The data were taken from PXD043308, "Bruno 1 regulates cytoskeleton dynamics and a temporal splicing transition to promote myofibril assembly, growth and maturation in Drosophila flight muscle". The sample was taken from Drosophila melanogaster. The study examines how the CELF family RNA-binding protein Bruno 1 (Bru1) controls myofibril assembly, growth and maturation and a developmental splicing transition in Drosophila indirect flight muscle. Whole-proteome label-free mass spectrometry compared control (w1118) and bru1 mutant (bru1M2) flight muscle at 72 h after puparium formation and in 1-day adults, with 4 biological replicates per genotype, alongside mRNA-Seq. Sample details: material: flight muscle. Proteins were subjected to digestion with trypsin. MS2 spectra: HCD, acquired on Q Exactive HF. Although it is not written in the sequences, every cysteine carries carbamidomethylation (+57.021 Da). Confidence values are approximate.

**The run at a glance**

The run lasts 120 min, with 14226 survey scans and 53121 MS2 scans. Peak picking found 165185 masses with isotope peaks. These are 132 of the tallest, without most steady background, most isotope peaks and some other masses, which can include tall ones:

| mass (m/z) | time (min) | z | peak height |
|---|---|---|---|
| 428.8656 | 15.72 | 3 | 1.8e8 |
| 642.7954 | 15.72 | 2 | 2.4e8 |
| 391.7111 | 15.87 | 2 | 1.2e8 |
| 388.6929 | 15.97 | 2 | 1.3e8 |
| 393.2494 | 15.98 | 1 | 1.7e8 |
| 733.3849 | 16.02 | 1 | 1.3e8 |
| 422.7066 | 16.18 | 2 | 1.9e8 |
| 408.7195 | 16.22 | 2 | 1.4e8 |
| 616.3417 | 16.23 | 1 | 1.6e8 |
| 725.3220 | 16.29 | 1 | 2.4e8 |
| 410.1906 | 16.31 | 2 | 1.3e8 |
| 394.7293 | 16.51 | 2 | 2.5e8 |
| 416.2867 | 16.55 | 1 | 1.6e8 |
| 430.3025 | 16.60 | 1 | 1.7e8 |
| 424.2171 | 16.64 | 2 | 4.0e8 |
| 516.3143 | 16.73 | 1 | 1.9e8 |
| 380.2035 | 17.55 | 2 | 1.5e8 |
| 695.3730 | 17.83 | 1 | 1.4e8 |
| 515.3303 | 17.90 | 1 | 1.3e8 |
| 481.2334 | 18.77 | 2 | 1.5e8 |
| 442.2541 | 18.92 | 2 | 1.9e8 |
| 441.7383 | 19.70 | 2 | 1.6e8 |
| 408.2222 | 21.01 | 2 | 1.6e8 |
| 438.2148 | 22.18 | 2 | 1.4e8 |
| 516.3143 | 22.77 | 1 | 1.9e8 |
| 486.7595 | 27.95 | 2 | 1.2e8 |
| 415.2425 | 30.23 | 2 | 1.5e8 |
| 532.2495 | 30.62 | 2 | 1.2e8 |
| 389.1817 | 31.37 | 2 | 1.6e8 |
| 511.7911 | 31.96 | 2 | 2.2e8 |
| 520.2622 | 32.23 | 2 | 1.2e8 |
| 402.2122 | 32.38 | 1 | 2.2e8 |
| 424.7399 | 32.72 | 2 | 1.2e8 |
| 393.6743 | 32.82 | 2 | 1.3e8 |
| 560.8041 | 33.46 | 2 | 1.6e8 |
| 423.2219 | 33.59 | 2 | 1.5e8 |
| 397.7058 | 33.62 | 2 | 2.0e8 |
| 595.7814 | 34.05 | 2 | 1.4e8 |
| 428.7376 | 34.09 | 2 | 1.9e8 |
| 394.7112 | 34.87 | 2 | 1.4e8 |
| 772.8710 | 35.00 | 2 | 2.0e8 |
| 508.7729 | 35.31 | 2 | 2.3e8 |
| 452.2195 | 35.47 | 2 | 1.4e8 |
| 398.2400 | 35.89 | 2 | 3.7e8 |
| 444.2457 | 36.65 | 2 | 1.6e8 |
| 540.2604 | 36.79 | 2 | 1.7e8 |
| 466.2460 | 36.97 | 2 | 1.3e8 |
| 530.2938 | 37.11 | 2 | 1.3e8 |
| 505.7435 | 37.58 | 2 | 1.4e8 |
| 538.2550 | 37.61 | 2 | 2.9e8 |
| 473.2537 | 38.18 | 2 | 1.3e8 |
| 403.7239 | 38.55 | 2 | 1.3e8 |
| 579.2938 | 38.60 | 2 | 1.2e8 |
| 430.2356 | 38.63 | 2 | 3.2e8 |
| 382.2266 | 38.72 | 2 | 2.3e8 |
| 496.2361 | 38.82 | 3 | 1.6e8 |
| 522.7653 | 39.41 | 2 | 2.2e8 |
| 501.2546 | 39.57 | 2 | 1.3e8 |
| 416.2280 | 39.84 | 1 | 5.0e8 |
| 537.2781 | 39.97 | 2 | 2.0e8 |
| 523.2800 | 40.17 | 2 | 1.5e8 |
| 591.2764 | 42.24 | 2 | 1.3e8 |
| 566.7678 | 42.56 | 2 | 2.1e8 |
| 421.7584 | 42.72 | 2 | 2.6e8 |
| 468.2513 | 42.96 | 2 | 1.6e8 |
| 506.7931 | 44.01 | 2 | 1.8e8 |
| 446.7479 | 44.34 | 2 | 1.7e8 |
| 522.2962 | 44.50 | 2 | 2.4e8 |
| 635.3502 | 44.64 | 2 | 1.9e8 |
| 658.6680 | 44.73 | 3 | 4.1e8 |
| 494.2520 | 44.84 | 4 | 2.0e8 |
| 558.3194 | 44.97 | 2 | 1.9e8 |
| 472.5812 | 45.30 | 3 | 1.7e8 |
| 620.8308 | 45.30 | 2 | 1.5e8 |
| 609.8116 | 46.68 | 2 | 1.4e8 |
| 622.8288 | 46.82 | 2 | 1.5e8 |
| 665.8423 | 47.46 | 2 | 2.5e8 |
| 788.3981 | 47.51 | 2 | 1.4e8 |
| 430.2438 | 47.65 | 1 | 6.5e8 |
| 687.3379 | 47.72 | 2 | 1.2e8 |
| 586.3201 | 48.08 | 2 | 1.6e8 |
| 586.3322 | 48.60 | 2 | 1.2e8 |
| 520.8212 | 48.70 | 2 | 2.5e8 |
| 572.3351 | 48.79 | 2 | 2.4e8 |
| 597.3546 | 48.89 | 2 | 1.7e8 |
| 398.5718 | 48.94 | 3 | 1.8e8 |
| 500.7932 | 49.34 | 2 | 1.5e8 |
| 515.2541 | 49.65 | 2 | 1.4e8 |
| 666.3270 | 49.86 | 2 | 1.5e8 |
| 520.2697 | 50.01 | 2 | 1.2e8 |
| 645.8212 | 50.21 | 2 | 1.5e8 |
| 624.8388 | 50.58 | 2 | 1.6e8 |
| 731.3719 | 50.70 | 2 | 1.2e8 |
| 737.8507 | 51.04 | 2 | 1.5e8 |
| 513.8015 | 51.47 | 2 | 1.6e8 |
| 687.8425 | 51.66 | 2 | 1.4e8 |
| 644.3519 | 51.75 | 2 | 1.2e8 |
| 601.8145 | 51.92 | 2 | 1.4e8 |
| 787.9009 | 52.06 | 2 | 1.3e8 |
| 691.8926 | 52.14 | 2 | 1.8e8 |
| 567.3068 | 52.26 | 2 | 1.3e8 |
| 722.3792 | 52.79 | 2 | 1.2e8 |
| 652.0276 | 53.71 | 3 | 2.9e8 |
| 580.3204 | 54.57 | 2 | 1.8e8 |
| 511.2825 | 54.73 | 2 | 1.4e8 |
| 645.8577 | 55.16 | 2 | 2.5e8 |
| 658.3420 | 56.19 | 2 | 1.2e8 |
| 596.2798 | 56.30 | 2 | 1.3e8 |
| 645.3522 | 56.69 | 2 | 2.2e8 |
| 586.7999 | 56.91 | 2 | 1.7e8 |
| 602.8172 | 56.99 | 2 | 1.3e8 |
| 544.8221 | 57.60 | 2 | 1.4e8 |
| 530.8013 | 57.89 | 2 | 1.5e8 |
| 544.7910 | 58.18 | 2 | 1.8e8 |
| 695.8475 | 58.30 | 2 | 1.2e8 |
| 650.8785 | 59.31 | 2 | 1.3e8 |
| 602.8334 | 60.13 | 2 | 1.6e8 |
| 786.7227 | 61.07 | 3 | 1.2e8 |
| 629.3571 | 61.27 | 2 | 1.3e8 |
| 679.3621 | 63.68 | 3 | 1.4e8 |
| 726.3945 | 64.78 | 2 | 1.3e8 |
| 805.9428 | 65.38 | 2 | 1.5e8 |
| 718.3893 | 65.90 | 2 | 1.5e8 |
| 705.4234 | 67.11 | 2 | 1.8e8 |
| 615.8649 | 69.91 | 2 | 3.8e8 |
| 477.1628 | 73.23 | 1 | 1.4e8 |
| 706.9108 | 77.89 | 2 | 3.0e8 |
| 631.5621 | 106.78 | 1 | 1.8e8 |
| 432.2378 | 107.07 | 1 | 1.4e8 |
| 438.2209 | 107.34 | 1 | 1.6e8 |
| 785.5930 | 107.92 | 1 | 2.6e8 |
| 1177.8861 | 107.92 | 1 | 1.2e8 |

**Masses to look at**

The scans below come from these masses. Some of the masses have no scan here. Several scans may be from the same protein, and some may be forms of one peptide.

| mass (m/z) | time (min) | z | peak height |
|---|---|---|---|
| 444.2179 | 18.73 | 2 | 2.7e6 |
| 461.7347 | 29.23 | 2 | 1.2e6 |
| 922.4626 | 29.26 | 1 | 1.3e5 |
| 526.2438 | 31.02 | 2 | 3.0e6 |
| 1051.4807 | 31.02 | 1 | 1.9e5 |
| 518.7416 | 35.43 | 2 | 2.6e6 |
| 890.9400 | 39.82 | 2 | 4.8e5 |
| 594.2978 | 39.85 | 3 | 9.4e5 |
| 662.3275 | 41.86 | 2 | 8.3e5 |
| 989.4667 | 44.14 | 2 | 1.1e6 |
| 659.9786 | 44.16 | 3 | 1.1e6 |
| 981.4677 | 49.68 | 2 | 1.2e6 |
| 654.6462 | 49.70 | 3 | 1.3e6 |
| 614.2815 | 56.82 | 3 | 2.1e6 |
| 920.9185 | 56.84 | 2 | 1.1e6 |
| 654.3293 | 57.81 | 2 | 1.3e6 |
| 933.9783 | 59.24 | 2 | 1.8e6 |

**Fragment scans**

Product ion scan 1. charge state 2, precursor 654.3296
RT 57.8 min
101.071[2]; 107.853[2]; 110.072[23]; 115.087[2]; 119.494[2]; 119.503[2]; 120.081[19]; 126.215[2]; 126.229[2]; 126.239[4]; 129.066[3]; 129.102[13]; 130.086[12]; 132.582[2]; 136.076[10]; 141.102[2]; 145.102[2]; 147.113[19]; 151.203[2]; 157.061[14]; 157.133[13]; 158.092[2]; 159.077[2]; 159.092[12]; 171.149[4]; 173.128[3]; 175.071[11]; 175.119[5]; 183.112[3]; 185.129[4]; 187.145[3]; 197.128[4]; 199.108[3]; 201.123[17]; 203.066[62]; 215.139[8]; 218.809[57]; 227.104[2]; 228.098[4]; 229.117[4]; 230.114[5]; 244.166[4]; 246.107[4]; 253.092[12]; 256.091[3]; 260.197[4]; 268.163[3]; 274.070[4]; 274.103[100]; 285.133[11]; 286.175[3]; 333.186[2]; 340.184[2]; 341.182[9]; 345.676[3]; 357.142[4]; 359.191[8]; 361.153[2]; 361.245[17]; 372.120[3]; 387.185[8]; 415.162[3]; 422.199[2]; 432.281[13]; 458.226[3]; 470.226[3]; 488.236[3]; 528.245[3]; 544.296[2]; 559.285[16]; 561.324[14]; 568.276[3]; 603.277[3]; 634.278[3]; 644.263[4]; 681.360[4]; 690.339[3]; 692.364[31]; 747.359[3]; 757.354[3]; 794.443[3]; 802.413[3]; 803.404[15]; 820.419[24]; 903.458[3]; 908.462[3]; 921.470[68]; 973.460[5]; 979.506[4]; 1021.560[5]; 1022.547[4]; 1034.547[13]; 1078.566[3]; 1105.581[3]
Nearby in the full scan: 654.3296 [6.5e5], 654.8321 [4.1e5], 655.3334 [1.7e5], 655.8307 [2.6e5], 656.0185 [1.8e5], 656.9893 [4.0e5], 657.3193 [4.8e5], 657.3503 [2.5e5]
Labelled peaks: y1 = 147.113; y2 = 260.197; y3 = 361.245; y4 = 432.281; y5 = 561.324; y6 = 692.364; y7 = 820.419; y8 = 921.470; y9 = 1034.547; y10 = 1105.581; b2 = 203.066; b3 = 274.103; b4 = 387.185; b5 = 488.236; y1-H2O = 129.102; y1-NH3 = 130.086; y5-NH3 = 544.296; y7-H2O = 802.413; y7-NH3 = 803.404; y8-H2O = 903.458; b3-H2O = 256.091; b5-H2O = 470.226; a2 = 175.071; a3 = 246.107; a4 = 359.191; internal AL-CO = 157.133; internal AL = 185.129; internal LT-CO = 187.145; internal LT-H2O = 197.128; internal LT = 215.139; internal TQ = 230.114; internal ALT-H2O = 268.163; internal ALT = 286.175; internal TQM = 361.153; immonium Q = 101.071
Matches:
1) SDALTQMEATIK (near certain, 99%)

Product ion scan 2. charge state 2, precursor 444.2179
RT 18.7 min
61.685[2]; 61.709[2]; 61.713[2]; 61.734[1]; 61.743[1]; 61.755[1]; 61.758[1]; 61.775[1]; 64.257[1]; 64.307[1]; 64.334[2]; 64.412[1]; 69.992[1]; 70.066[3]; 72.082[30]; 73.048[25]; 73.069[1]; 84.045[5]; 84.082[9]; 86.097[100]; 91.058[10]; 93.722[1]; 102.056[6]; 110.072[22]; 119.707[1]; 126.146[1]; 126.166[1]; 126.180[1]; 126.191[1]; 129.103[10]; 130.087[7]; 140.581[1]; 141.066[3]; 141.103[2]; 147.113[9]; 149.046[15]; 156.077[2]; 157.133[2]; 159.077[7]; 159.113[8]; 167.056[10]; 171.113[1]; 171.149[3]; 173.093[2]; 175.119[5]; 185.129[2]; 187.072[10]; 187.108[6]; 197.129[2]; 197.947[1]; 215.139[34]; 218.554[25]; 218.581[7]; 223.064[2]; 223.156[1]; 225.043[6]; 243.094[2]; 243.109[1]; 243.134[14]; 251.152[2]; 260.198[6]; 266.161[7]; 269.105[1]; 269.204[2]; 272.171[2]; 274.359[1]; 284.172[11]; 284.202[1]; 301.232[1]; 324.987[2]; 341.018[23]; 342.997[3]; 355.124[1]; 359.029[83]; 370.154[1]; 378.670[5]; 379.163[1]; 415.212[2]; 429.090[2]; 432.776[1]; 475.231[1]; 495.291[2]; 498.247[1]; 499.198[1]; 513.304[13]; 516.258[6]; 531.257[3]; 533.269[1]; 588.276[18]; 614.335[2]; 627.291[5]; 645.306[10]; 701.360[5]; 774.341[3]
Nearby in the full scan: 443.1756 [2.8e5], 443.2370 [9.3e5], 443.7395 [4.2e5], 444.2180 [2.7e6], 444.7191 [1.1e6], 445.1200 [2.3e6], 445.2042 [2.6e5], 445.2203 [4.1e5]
Labelled peaks: y1 = 147.113; y2 = 284.172; y3 = 415.212; y4 = 516.258; y5 = 645.306; y6 = 774.341; b2 = 243.134; y1-H2O = 129.103; y1-NH3 = 130.087; y2-H2O = 266.161; y4-H2O = 498.247; y5-H2O = 627.291; y6-H2O++ = 378.670; y6-NH3++ = 379.163; a2 = 215.139; internal TMH = 370.154; internal ETMH = 499.198; immonium E-H2O = 84.045; immonium K-NH3 = 84.082; immonium L/I = 86.097; immonium E = 102.056; immonium H = 110.072
Matches:
1) LEETMHK (near certain, 99%)

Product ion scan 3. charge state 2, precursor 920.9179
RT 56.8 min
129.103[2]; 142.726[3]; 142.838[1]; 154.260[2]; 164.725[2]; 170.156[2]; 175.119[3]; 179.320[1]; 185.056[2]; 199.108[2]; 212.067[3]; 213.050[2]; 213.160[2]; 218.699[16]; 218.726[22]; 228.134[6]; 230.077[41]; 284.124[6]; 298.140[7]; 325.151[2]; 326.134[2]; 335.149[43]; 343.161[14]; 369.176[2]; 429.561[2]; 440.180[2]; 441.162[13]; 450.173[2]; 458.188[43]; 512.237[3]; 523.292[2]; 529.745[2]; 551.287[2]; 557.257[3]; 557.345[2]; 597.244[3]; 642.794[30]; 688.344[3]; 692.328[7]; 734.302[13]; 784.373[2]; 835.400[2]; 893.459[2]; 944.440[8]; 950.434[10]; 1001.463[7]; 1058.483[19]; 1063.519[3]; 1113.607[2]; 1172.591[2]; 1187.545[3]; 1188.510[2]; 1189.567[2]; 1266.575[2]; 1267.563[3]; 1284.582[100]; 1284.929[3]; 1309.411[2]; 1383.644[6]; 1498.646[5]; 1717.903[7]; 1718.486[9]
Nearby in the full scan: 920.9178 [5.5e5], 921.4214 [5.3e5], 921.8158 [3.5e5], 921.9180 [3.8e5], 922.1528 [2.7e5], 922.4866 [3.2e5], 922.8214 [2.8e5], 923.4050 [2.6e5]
Labelled peaks: y1 = 175.119; y2 = 335.149; y3 = 450.173; y4 = 597.244; y5 = 734.302; y7 = 944.440; y8 = 1001.463; y9 = 1058.483; y9++ = 529.745; y11 = 1284.582; y11++ = 642.794; y12 = 1383.644; y12++ = 692.328; b2 = 230.077; b3 = 343.161; b4 = 458.188; b5 = 557.257; y11-H2O = 1266.575; b2-H2O = 212.067; b2-NH3 = 213.050; b3-H2O = 325.151; b3-NH3 = 326.134; b4-H2O = 440.180; b4-NH3 = 441.162; internal NL = 228.134; internal PEG = 284.124
Matches:
1) DNLDVPEGGPIHFDCR (near certain, 99%)

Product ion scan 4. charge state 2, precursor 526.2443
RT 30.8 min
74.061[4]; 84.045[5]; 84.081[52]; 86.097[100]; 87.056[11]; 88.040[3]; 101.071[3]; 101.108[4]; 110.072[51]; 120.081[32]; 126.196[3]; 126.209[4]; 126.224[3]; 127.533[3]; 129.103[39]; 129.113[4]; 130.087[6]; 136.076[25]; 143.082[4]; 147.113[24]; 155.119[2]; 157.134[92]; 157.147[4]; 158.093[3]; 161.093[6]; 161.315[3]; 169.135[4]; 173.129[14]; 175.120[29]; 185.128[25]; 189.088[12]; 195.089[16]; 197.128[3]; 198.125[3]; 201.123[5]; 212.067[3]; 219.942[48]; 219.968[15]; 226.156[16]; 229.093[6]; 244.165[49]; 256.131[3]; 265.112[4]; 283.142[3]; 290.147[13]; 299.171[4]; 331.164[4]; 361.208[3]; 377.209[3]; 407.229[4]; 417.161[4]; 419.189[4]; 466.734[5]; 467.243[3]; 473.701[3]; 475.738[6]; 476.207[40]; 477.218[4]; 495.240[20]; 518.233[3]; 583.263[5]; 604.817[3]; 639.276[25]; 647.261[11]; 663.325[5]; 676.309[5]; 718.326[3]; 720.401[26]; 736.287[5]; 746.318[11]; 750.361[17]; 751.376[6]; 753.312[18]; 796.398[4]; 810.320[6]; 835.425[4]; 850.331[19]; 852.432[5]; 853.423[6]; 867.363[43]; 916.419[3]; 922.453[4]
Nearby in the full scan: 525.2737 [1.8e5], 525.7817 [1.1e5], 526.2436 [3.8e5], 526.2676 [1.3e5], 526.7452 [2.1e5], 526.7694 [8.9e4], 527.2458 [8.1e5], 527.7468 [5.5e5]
Labelled peaks: y1 = 175.120; y2 = 290.147; y3 = 419.189; y4 = 476.207; y5 = 639.276; y6 = 753.312; y7 = 867.363; b2 = 185.128; b3 = 299.171; y1-NH3 = 158.093; y6-NH3 = 736.287; y7-NH3 = 850.331; a2 = 157.134; internal NN = 229.093; immonium E-H2O = 84.045; immonium L/I = 86.097; immonium N = 87.056; immonium D = 88.040; immonium R = 129.113; immonium Y = 136.076
Matches:
1) AINNYGEDR (near certain, 99%)

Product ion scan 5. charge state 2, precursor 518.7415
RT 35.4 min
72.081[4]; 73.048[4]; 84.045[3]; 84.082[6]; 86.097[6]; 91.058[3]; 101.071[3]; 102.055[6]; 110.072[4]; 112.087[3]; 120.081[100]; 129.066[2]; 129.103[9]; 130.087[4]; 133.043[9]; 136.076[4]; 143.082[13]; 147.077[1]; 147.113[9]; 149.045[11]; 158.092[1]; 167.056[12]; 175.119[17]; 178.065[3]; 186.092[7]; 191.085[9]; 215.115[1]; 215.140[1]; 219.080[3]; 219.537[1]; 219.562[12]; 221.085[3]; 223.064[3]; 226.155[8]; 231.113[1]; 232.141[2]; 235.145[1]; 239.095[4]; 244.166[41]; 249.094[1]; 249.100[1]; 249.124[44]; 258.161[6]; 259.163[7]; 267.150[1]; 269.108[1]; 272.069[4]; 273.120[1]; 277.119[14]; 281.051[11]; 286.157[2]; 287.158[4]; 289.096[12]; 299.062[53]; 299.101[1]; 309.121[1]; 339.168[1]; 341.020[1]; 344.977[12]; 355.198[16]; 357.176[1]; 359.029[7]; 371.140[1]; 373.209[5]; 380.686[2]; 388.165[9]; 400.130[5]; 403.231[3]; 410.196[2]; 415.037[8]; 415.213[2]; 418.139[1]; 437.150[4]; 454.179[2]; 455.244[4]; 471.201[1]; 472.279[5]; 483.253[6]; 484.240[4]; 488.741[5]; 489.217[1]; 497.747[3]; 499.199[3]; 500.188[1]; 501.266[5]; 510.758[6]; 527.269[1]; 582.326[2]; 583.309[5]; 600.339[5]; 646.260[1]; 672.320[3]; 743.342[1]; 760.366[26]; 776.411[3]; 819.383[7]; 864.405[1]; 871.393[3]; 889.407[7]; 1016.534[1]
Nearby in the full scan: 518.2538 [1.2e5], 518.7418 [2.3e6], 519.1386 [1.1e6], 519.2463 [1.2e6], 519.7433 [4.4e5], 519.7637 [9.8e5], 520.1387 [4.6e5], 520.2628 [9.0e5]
Labelled peaks: y1 = 147.113; y2 = 244.166; y3 = 373.209; y4 = 472.279; y5 = 600.339; y6 = 760.366; y6++ = 380.686; y7 = 889.407; b2 = 277.119; b3 = 437.150; y1-H2O = 129.103; y1-NH3 = 130.087; y2-H2O = 226.155; y3-H2O = 355.198; y5-H2O = 582.326; y5-NH3 = 583.309; y6-NH3 = 743.342; y7-H2O = 871.393; b5-H2O = 646.260; a2 = 249.124; internal CQ = 289.096; internal QVE-H2O = 339.168; internal QVE = 357.176; internal CQV = 388.165; internal ECQ-H2O = 400.130; internal ECQ = 418.139; immonium V = 72.081; immonium E-H2O = 84.045; immonium K-NH3 = 84.082; immonium Q = 101.071; immonium E = 102.055; immonium F = 120.081; immonium C(cam) = 133.043
Matches:
1) FECQVEPK (near certain, 99%)

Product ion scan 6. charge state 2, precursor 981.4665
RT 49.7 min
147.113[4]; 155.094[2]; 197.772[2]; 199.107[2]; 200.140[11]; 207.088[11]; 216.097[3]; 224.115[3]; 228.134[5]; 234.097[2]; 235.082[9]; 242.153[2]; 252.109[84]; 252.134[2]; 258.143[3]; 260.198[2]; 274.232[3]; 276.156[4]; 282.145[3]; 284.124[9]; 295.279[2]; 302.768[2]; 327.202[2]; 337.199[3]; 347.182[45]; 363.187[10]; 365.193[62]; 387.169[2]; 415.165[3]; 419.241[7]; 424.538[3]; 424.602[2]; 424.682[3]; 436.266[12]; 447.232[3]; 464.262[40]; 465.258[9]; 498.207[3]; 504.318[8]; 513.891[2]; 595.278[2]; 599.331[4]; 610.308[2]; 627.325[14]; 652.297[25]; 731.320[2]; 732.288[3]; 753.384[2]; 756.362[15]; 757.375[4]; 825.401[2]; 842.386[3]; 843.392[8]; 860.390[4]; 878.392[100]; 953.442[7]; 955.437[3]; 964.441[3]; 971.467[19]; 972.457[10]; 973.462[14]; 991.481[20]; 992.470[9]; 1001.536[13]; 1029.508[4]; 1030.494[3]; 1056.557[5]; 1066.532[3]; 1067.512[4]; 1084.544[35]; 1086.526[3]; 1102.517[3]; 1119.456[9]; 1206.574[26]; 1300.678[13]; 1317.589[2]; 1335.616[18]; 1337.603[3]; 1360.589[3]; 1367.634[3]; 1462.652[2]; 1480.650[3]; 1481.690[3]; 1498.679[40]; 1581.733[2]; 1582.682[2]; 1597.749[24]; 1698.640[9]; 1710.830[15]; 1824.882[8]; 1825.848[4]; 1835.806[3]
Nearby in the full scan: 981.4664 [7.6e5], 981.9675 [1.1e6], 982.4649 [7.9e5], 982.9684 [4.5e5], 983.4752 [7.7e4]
Labelled peaks: y1 = 147.113; y2 = 276.156; y3 = 363.187; y5 = 595.278; y6 = 652.297; y8 = 878.392; y9 = 991.481; y11 = 1206.574; y12 = 1335.616; y14 = 1597.749; y15 = 1710.830; y16 = 1824.882; b2 = 252.109; b3 = 365.193; b4 = 464.262; b5 = 627.325; b6 = 756.362; b7 = 843.392; b8 = 971.467; b9 = 1084.544; b13 = 1498.679; y2-H2O = 258.143; y8-H2O = 860.390; y9-H2O = 973.462; y10-NH3 = 1102.517; y12-H2O = 1317.589; y13-H2O = 1480.650; b2-H2O = 234.097; b2-NH3 = 235.082; b3-H2O = 347.182; b4-NH3 = 447.232; b5-NH3 = 610.308; b7-H2O = 825.401; b8-H2O = 953.442; b9-H2O = 1066.532; b9-NH3 = 1067.512; b13-NH3 = 1481.690; b14-H2O = 1581.733; a2 = 224.115; a3 = 337.199; a4 = 436.266; a5 = 599.331; p-H2O++ = 972.457; internal NI-CO = 200.140; internal SQ = 216.097; internal NI = 228.134; internal PEG = 284.124; internal NIV = 327.202; internal PEGM = 415.165
Matches:
1) HNIVYESQLPEGMTSEK (near certain, 99%)

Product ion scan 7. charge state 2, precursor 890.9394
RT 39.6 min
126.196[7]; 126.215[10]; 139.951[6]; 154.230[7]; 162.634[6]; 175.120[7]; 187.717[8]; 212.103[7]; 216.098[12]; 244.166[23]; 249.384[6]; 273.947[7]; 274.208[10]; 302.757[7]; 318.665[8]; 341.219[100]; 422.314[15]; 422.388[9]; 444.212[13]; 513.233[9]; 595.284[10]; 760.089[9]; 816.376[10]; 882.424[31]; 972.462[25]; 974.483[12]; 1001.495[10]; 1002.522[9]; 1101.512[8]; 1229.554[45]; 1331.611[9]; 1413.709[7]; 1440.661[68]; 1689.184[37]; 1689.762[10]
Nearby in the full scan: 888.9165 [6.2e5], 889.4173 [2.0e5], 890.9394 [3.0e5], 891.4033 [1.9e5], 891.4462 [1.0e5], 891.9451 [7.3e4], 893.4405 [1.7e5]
Labelled peaks: y2 = 244.166; y3 = 341.219; b8 = 972.462; b9 = 1101.512; b10 = 1229.554; b12 = 1440.661; p-NH3++ = 882.424; internal PN = 212.103
Matches:
1) REELVTEDEQPNPPK (very likely, 90%)

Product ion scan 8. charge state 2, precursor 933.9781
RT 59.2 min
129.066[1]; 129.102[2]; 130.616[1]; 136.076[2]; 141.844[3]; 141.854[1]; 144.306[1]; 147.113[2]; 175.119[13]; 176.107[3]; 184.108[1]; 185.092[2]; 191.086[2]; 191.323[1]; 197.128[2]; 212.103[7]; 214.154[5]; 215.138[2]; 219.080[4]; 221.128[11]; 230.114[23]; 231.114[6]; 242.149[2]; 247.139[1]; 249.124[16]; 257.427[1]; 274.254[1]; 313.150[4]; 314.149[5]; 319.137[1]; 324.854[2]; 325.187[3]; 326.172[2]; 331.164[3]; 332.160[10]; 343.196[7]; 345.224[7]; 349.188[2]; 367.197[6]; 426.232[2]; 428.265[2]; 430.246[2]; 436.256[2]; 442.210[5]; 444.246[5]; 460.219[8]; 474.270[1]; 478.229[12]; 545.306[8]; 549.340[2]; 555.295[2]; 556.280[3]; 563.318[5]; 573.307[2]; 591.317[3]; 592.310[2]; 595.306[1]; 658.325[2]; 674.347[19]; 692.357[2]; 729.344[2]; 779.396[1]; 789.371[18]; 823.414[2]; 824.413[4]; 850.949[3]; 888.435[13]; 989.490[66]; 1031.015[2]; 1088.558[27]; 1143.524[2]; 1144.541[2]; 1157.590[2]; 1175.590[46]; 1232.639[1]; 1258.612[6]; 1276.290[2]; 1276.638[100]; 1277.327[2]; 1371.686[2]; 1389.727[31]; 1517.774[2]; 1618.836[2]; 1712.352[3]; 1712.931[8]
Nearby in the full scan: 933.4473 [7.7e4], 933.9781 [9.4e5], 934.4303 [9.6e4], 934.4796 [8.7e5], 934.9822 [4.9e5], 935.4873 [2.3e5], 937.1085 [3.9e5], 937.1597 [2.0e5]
Labelled peaks: y1 = 175.119; y3 = 345.224; y4 = 474.270; y5 = 545.306; y6 = 674.347; y7 = 789.371; y8 = 888.435; y9 = 989.490; y10 = 1088.558; y11 = 1175.590; y12 = 1276.638; y13 = 1389.727; y14 = 1517.774; y15 = 1618.836; b2 = 249.124; b4 = 478.229; b5 = 591.317; b6 = 692.357; b7 = 779.396; y11-H2O = 1157.590; y12-H2O = 1258.612; y13-H2O = 1371.686; b2-H2O = 231.114; b3-H2O = 332.160; b4-H2O = 460.219; b5-H2O = 573.307; a2 = 221.128; a5 = 563.318; internal IT-H2O = 197.128; internal TQ-H2O = 212.103; internal QI-CO = 214.154; internal IT = 215.138; internal TQ = 230.114; internal QI = 242.149; internal TTQ-H2O = 313.150; internal TQI-H2O = 325.187; internal TTQ = 331.164; internal TQI = 343.196; internal TTQI = 444.246
Matches:
1) FTTQITSVTVDEAEAVR (near certain, 99%)

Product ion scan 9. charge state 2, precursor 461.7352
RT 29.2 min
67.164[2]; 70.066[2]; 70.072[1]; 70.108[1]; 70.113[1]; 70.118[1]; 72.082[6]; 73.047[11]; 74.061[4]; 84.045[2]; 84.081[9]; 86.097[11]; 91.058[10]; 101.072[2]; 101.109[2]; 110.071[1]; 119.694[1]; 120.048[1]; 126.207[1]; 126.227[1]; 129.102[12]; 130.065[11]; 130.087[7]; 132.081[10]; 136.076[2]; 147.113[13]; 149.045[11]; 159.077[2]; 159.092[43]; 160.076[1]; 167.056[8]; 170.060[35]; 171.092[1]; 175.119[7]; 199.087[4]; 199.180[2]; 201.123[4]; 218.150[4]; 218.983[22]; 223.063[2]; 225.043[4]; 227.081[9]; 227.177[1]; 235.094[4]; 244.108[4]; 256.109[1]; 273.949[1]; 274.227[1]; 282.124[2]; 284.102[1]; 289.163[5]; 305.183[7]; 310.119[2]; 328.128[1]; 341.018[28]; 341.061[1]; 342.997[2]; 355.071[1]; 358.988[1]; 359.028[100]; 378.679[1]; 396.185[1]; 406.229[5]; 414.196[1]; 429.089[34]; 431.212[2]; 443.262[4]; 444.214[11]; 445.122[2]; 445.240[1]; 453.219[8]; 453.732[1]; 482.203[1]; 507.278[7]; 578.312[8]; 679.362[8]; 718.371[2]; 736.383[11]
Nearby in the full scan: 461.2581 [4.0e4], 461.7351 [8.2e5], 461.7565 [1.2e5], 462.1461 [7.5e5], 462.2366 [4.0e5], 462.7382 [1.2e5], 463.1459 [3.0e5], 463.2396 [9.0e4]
Labelled peaks: y1 = 147.113; y2 = 218.150; y3 = 305.183; y4 = 406.229; y5 = 507.278; y6 = 578.312; y7 = 679.362; y8 = 736.383; b2 = 244.108; y1-H2O = 129.102; y1-NH3 = 130.087; y2-NH3 = 201.123; y8-H2O = 718.371; p-NH3++ = 453.219; immonium T = 74.061; immonium K-NH3 = 84.081; immonium K = 101.109; immonium W = 159.092
Matches:
1) WGTATTSAK (near certain, 99%)

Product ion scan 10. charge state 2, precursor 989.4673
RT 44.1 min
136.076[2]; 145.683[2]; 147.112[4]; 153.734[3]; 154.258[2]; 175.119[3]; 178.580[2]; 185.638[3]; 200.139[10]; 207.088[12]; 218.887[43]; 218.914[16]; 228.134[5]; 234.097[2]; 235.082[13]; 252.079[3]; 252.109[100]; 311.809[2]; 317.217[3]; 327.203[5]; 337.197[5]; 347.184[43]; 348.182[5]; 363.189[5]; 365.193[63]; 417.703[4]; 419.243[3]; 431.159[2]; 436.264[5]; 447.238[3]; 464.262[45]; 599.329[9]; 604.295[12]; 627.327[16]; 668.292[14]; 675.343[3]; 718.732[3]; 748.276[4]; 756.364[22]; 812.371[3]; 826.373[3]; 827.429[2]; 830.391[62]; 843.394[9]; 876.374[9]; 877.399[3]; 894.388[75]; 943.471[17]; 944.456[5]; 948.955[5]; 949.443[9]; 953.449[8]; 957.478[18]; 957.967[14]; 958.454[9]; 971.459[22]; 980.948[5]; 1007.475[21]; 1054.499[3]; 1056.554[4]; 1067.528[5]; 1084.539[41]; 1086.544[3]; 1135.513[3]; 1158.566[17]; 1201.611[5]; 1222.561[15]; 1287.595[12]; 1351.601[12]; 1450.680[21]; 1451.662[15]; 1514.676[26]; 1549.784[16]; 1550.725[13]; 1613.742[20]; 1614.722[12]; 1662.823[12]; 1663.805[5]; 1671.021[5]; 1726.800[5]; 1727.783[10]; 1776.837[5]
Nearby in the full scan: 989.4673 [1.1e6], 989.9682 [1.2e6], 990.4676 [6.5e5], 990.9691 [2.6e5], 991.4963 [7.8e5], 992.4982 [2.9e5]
Compared with scan 6, this peptide measures about 16.00 Da heavier. Shared peaks include scan 6's b4, b5, b6, b7, b8, b9, y1 and y3. Moved by the same mass: scan 6's b13 to 1514.676, y6 to 668.292, y8 to 894.388, y9 to 1007.475, y11 to 1222.561.
Labelled peaks: y1 = 147.112; y3 = 363.189; y6 = 668.292; y8 = 894.388; y9 = 1007.475; y10 = 1135.513; y11 = 1222.561; y12 = 1351.601; y14 = 1613.742; y15 = 1726.800; b2 = 252.109; b3 = 365.193; b4 = 464.262; b5 = 627.327; b6 = 756.364; b7 = 843.394; b8 = 971.459; b9 = 1084.539; b13 = 1514.676; y6-CH4SO = 604.295; y8-CH4SO = 830.391; y8-H2O = 876.374; y9-CH4SO = 943.471; y11-CH4SO = 1158.566; y15-CH4SO = 1662.823; b2-H2O = 234.097; b2-NH3 = 235.082; b3-H2O = 347.184; b4-NH3 = 447.238; b7-NH3 = 826.373; b8-H2O = 953.449; b9-NH3 = 1067.528; a3 = 337.197; a4 = 436.264; a5 = 599.329; p-NH3++ = 980.948; internal NI-CO = 200.139; internal NI = 228.134; internal NIV = 327.203; internal PEGM[+15.9949] = 431.159; immonium Y = 136.076
Matches:
1) HNIVYESQLPEGM[+15.9949]TSEK (near certain, 99%)

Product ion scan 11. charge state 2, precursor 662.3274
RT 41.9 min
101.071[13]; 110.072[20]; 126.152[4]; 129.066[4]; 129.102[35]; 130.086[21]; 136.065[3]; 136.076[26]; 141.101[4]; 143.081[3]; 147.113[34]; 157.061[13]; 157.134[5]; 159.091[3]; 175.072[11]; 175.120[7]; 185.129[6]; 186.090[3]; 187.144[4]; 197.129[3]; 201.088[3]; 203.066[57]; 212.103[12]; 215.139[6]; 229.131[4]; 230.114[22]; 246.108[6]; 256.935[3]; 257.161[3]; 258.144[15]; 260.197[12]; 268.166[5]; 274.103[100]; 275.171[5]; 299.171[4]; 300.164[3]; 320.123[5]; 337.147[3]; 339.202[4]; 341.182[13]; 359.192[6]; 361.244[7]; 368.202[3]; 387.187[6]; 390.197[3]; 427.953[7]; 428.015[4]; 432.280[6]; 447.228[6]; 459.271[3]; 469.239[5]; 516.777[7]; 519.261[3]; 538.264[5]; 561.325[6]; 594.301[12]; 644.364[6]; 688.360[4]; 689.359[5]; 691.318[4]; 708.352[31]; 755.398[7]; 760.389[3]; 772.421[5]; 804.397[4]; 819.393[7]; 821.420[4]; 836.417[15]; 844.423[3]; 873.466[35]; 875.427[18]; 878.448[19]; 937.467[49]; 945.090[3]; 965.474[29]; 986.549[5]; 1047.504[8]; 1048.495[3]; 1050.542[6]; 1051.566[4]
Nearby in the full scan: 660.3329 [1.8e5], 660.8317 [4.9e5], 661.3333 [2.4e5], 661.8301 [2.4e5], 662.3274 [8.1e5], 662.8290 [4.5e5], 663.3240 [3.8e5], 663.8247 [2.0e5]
Relative to scan 1, the neutral mass is about 16.00 Da heavier. The peaks in common include scan 1's b2, b3, b4, y1, y2, y3, y4 and y5. Shifted by that mass: scan 1's y6 to 708.352, y7 to 836.417, y8 to 937.467, y9 to 1050.542.
Labelled peaks: y1 = 147.113; y2 = 260.197; y3 = 361.244; y4 = 432.280; y5 = 561.325; y6 = 708.352; y7 = 836.417; y8 = 937.467; y8++ = 469.239; y9 = 1050.542; b2 = 203.066; b3 = 274.103; b4 = 387.187; y1-H2O = 129.102; y1-NH3 = 130.086; y6-CH4SO = 644.364; y7-CH4SO = 772.421; y7-NH3 = 819.393; y8-CH4SO = 873.466; y9-CH4SO = 986.549; y9-H2O++ = 516.777; a2 = 175.072; a3 = 246.108; a4 = 359.192; internal AL-CO = 157.134; internal AL = 185.129; internal LT-CO = 187.144; internal LT-H2O = 197.129; internal EA = 201.088; internal TQ-H2O = 212.103; internal LT = 215.139; internal TQ = 230.114; immonium Q = 101.071
Matches:
1) SDALTQM[+15.9949]EATIK (near certain, 99%)

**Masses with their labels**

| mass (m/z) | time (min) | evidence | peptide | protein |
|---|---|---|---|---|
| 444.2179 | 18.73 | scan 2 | LEETMHK | sls |
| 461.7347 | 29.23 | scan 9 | WGTATTSAK | sls |
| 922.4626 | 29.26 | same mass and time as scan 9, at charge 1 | WGTATTSAK | sls |
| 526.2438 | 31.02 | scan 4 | AINNYGEDR | sls |
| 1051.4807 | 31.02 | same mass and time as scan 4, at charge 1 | AINNYGEDR | sls |
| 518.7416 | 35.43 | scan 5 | FECQVEPK | sls |
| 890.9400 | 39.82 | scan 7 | REELVTEDEQPNPPK | sls |
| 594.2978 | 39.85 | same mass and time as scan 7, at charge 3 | REELVTEDEQPNPPK | sls |
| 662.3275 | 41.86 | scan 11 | SDALTQM[+15.9949]EATIK | sls |
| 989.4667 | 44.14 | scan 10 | HNIVYESQLPEGM[+15.9949]TSEK | sls |
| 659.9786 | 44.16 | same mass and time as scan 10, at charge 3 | HNIVYESQLPEGM[+15.9949]TSEK | sls |
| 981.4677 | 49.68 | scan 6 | HNIVYESQLPEGMTSEK | sls |
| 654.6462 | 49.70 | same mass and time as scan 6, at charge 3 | HNIVYESQLPEGMTSEK | sls |
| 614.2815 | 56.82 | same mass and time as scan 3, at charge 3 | DNLDVPEGGPIHFDCR | sls |
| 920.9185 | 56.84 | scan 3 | DNLDVPEGGPIHFDCR | sls |
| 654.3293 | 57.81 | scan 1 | SDALTQMEATIK | sls |
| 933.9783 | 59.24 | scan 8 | FTTQITSVTVDEAEAVR | sls |

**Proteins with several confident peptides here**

- Scans 1, 2, 3, 4, 5, 6, 7, 8, 9, 10 and 11: 9 peptides of Titin (sls, Q9I7U4). These scans cover residues 3656-3677, 3684-3699, 3757-3765, 3772-3788, 3813-3837, 3887-3895 and 3921-3932 of its 18141 residues.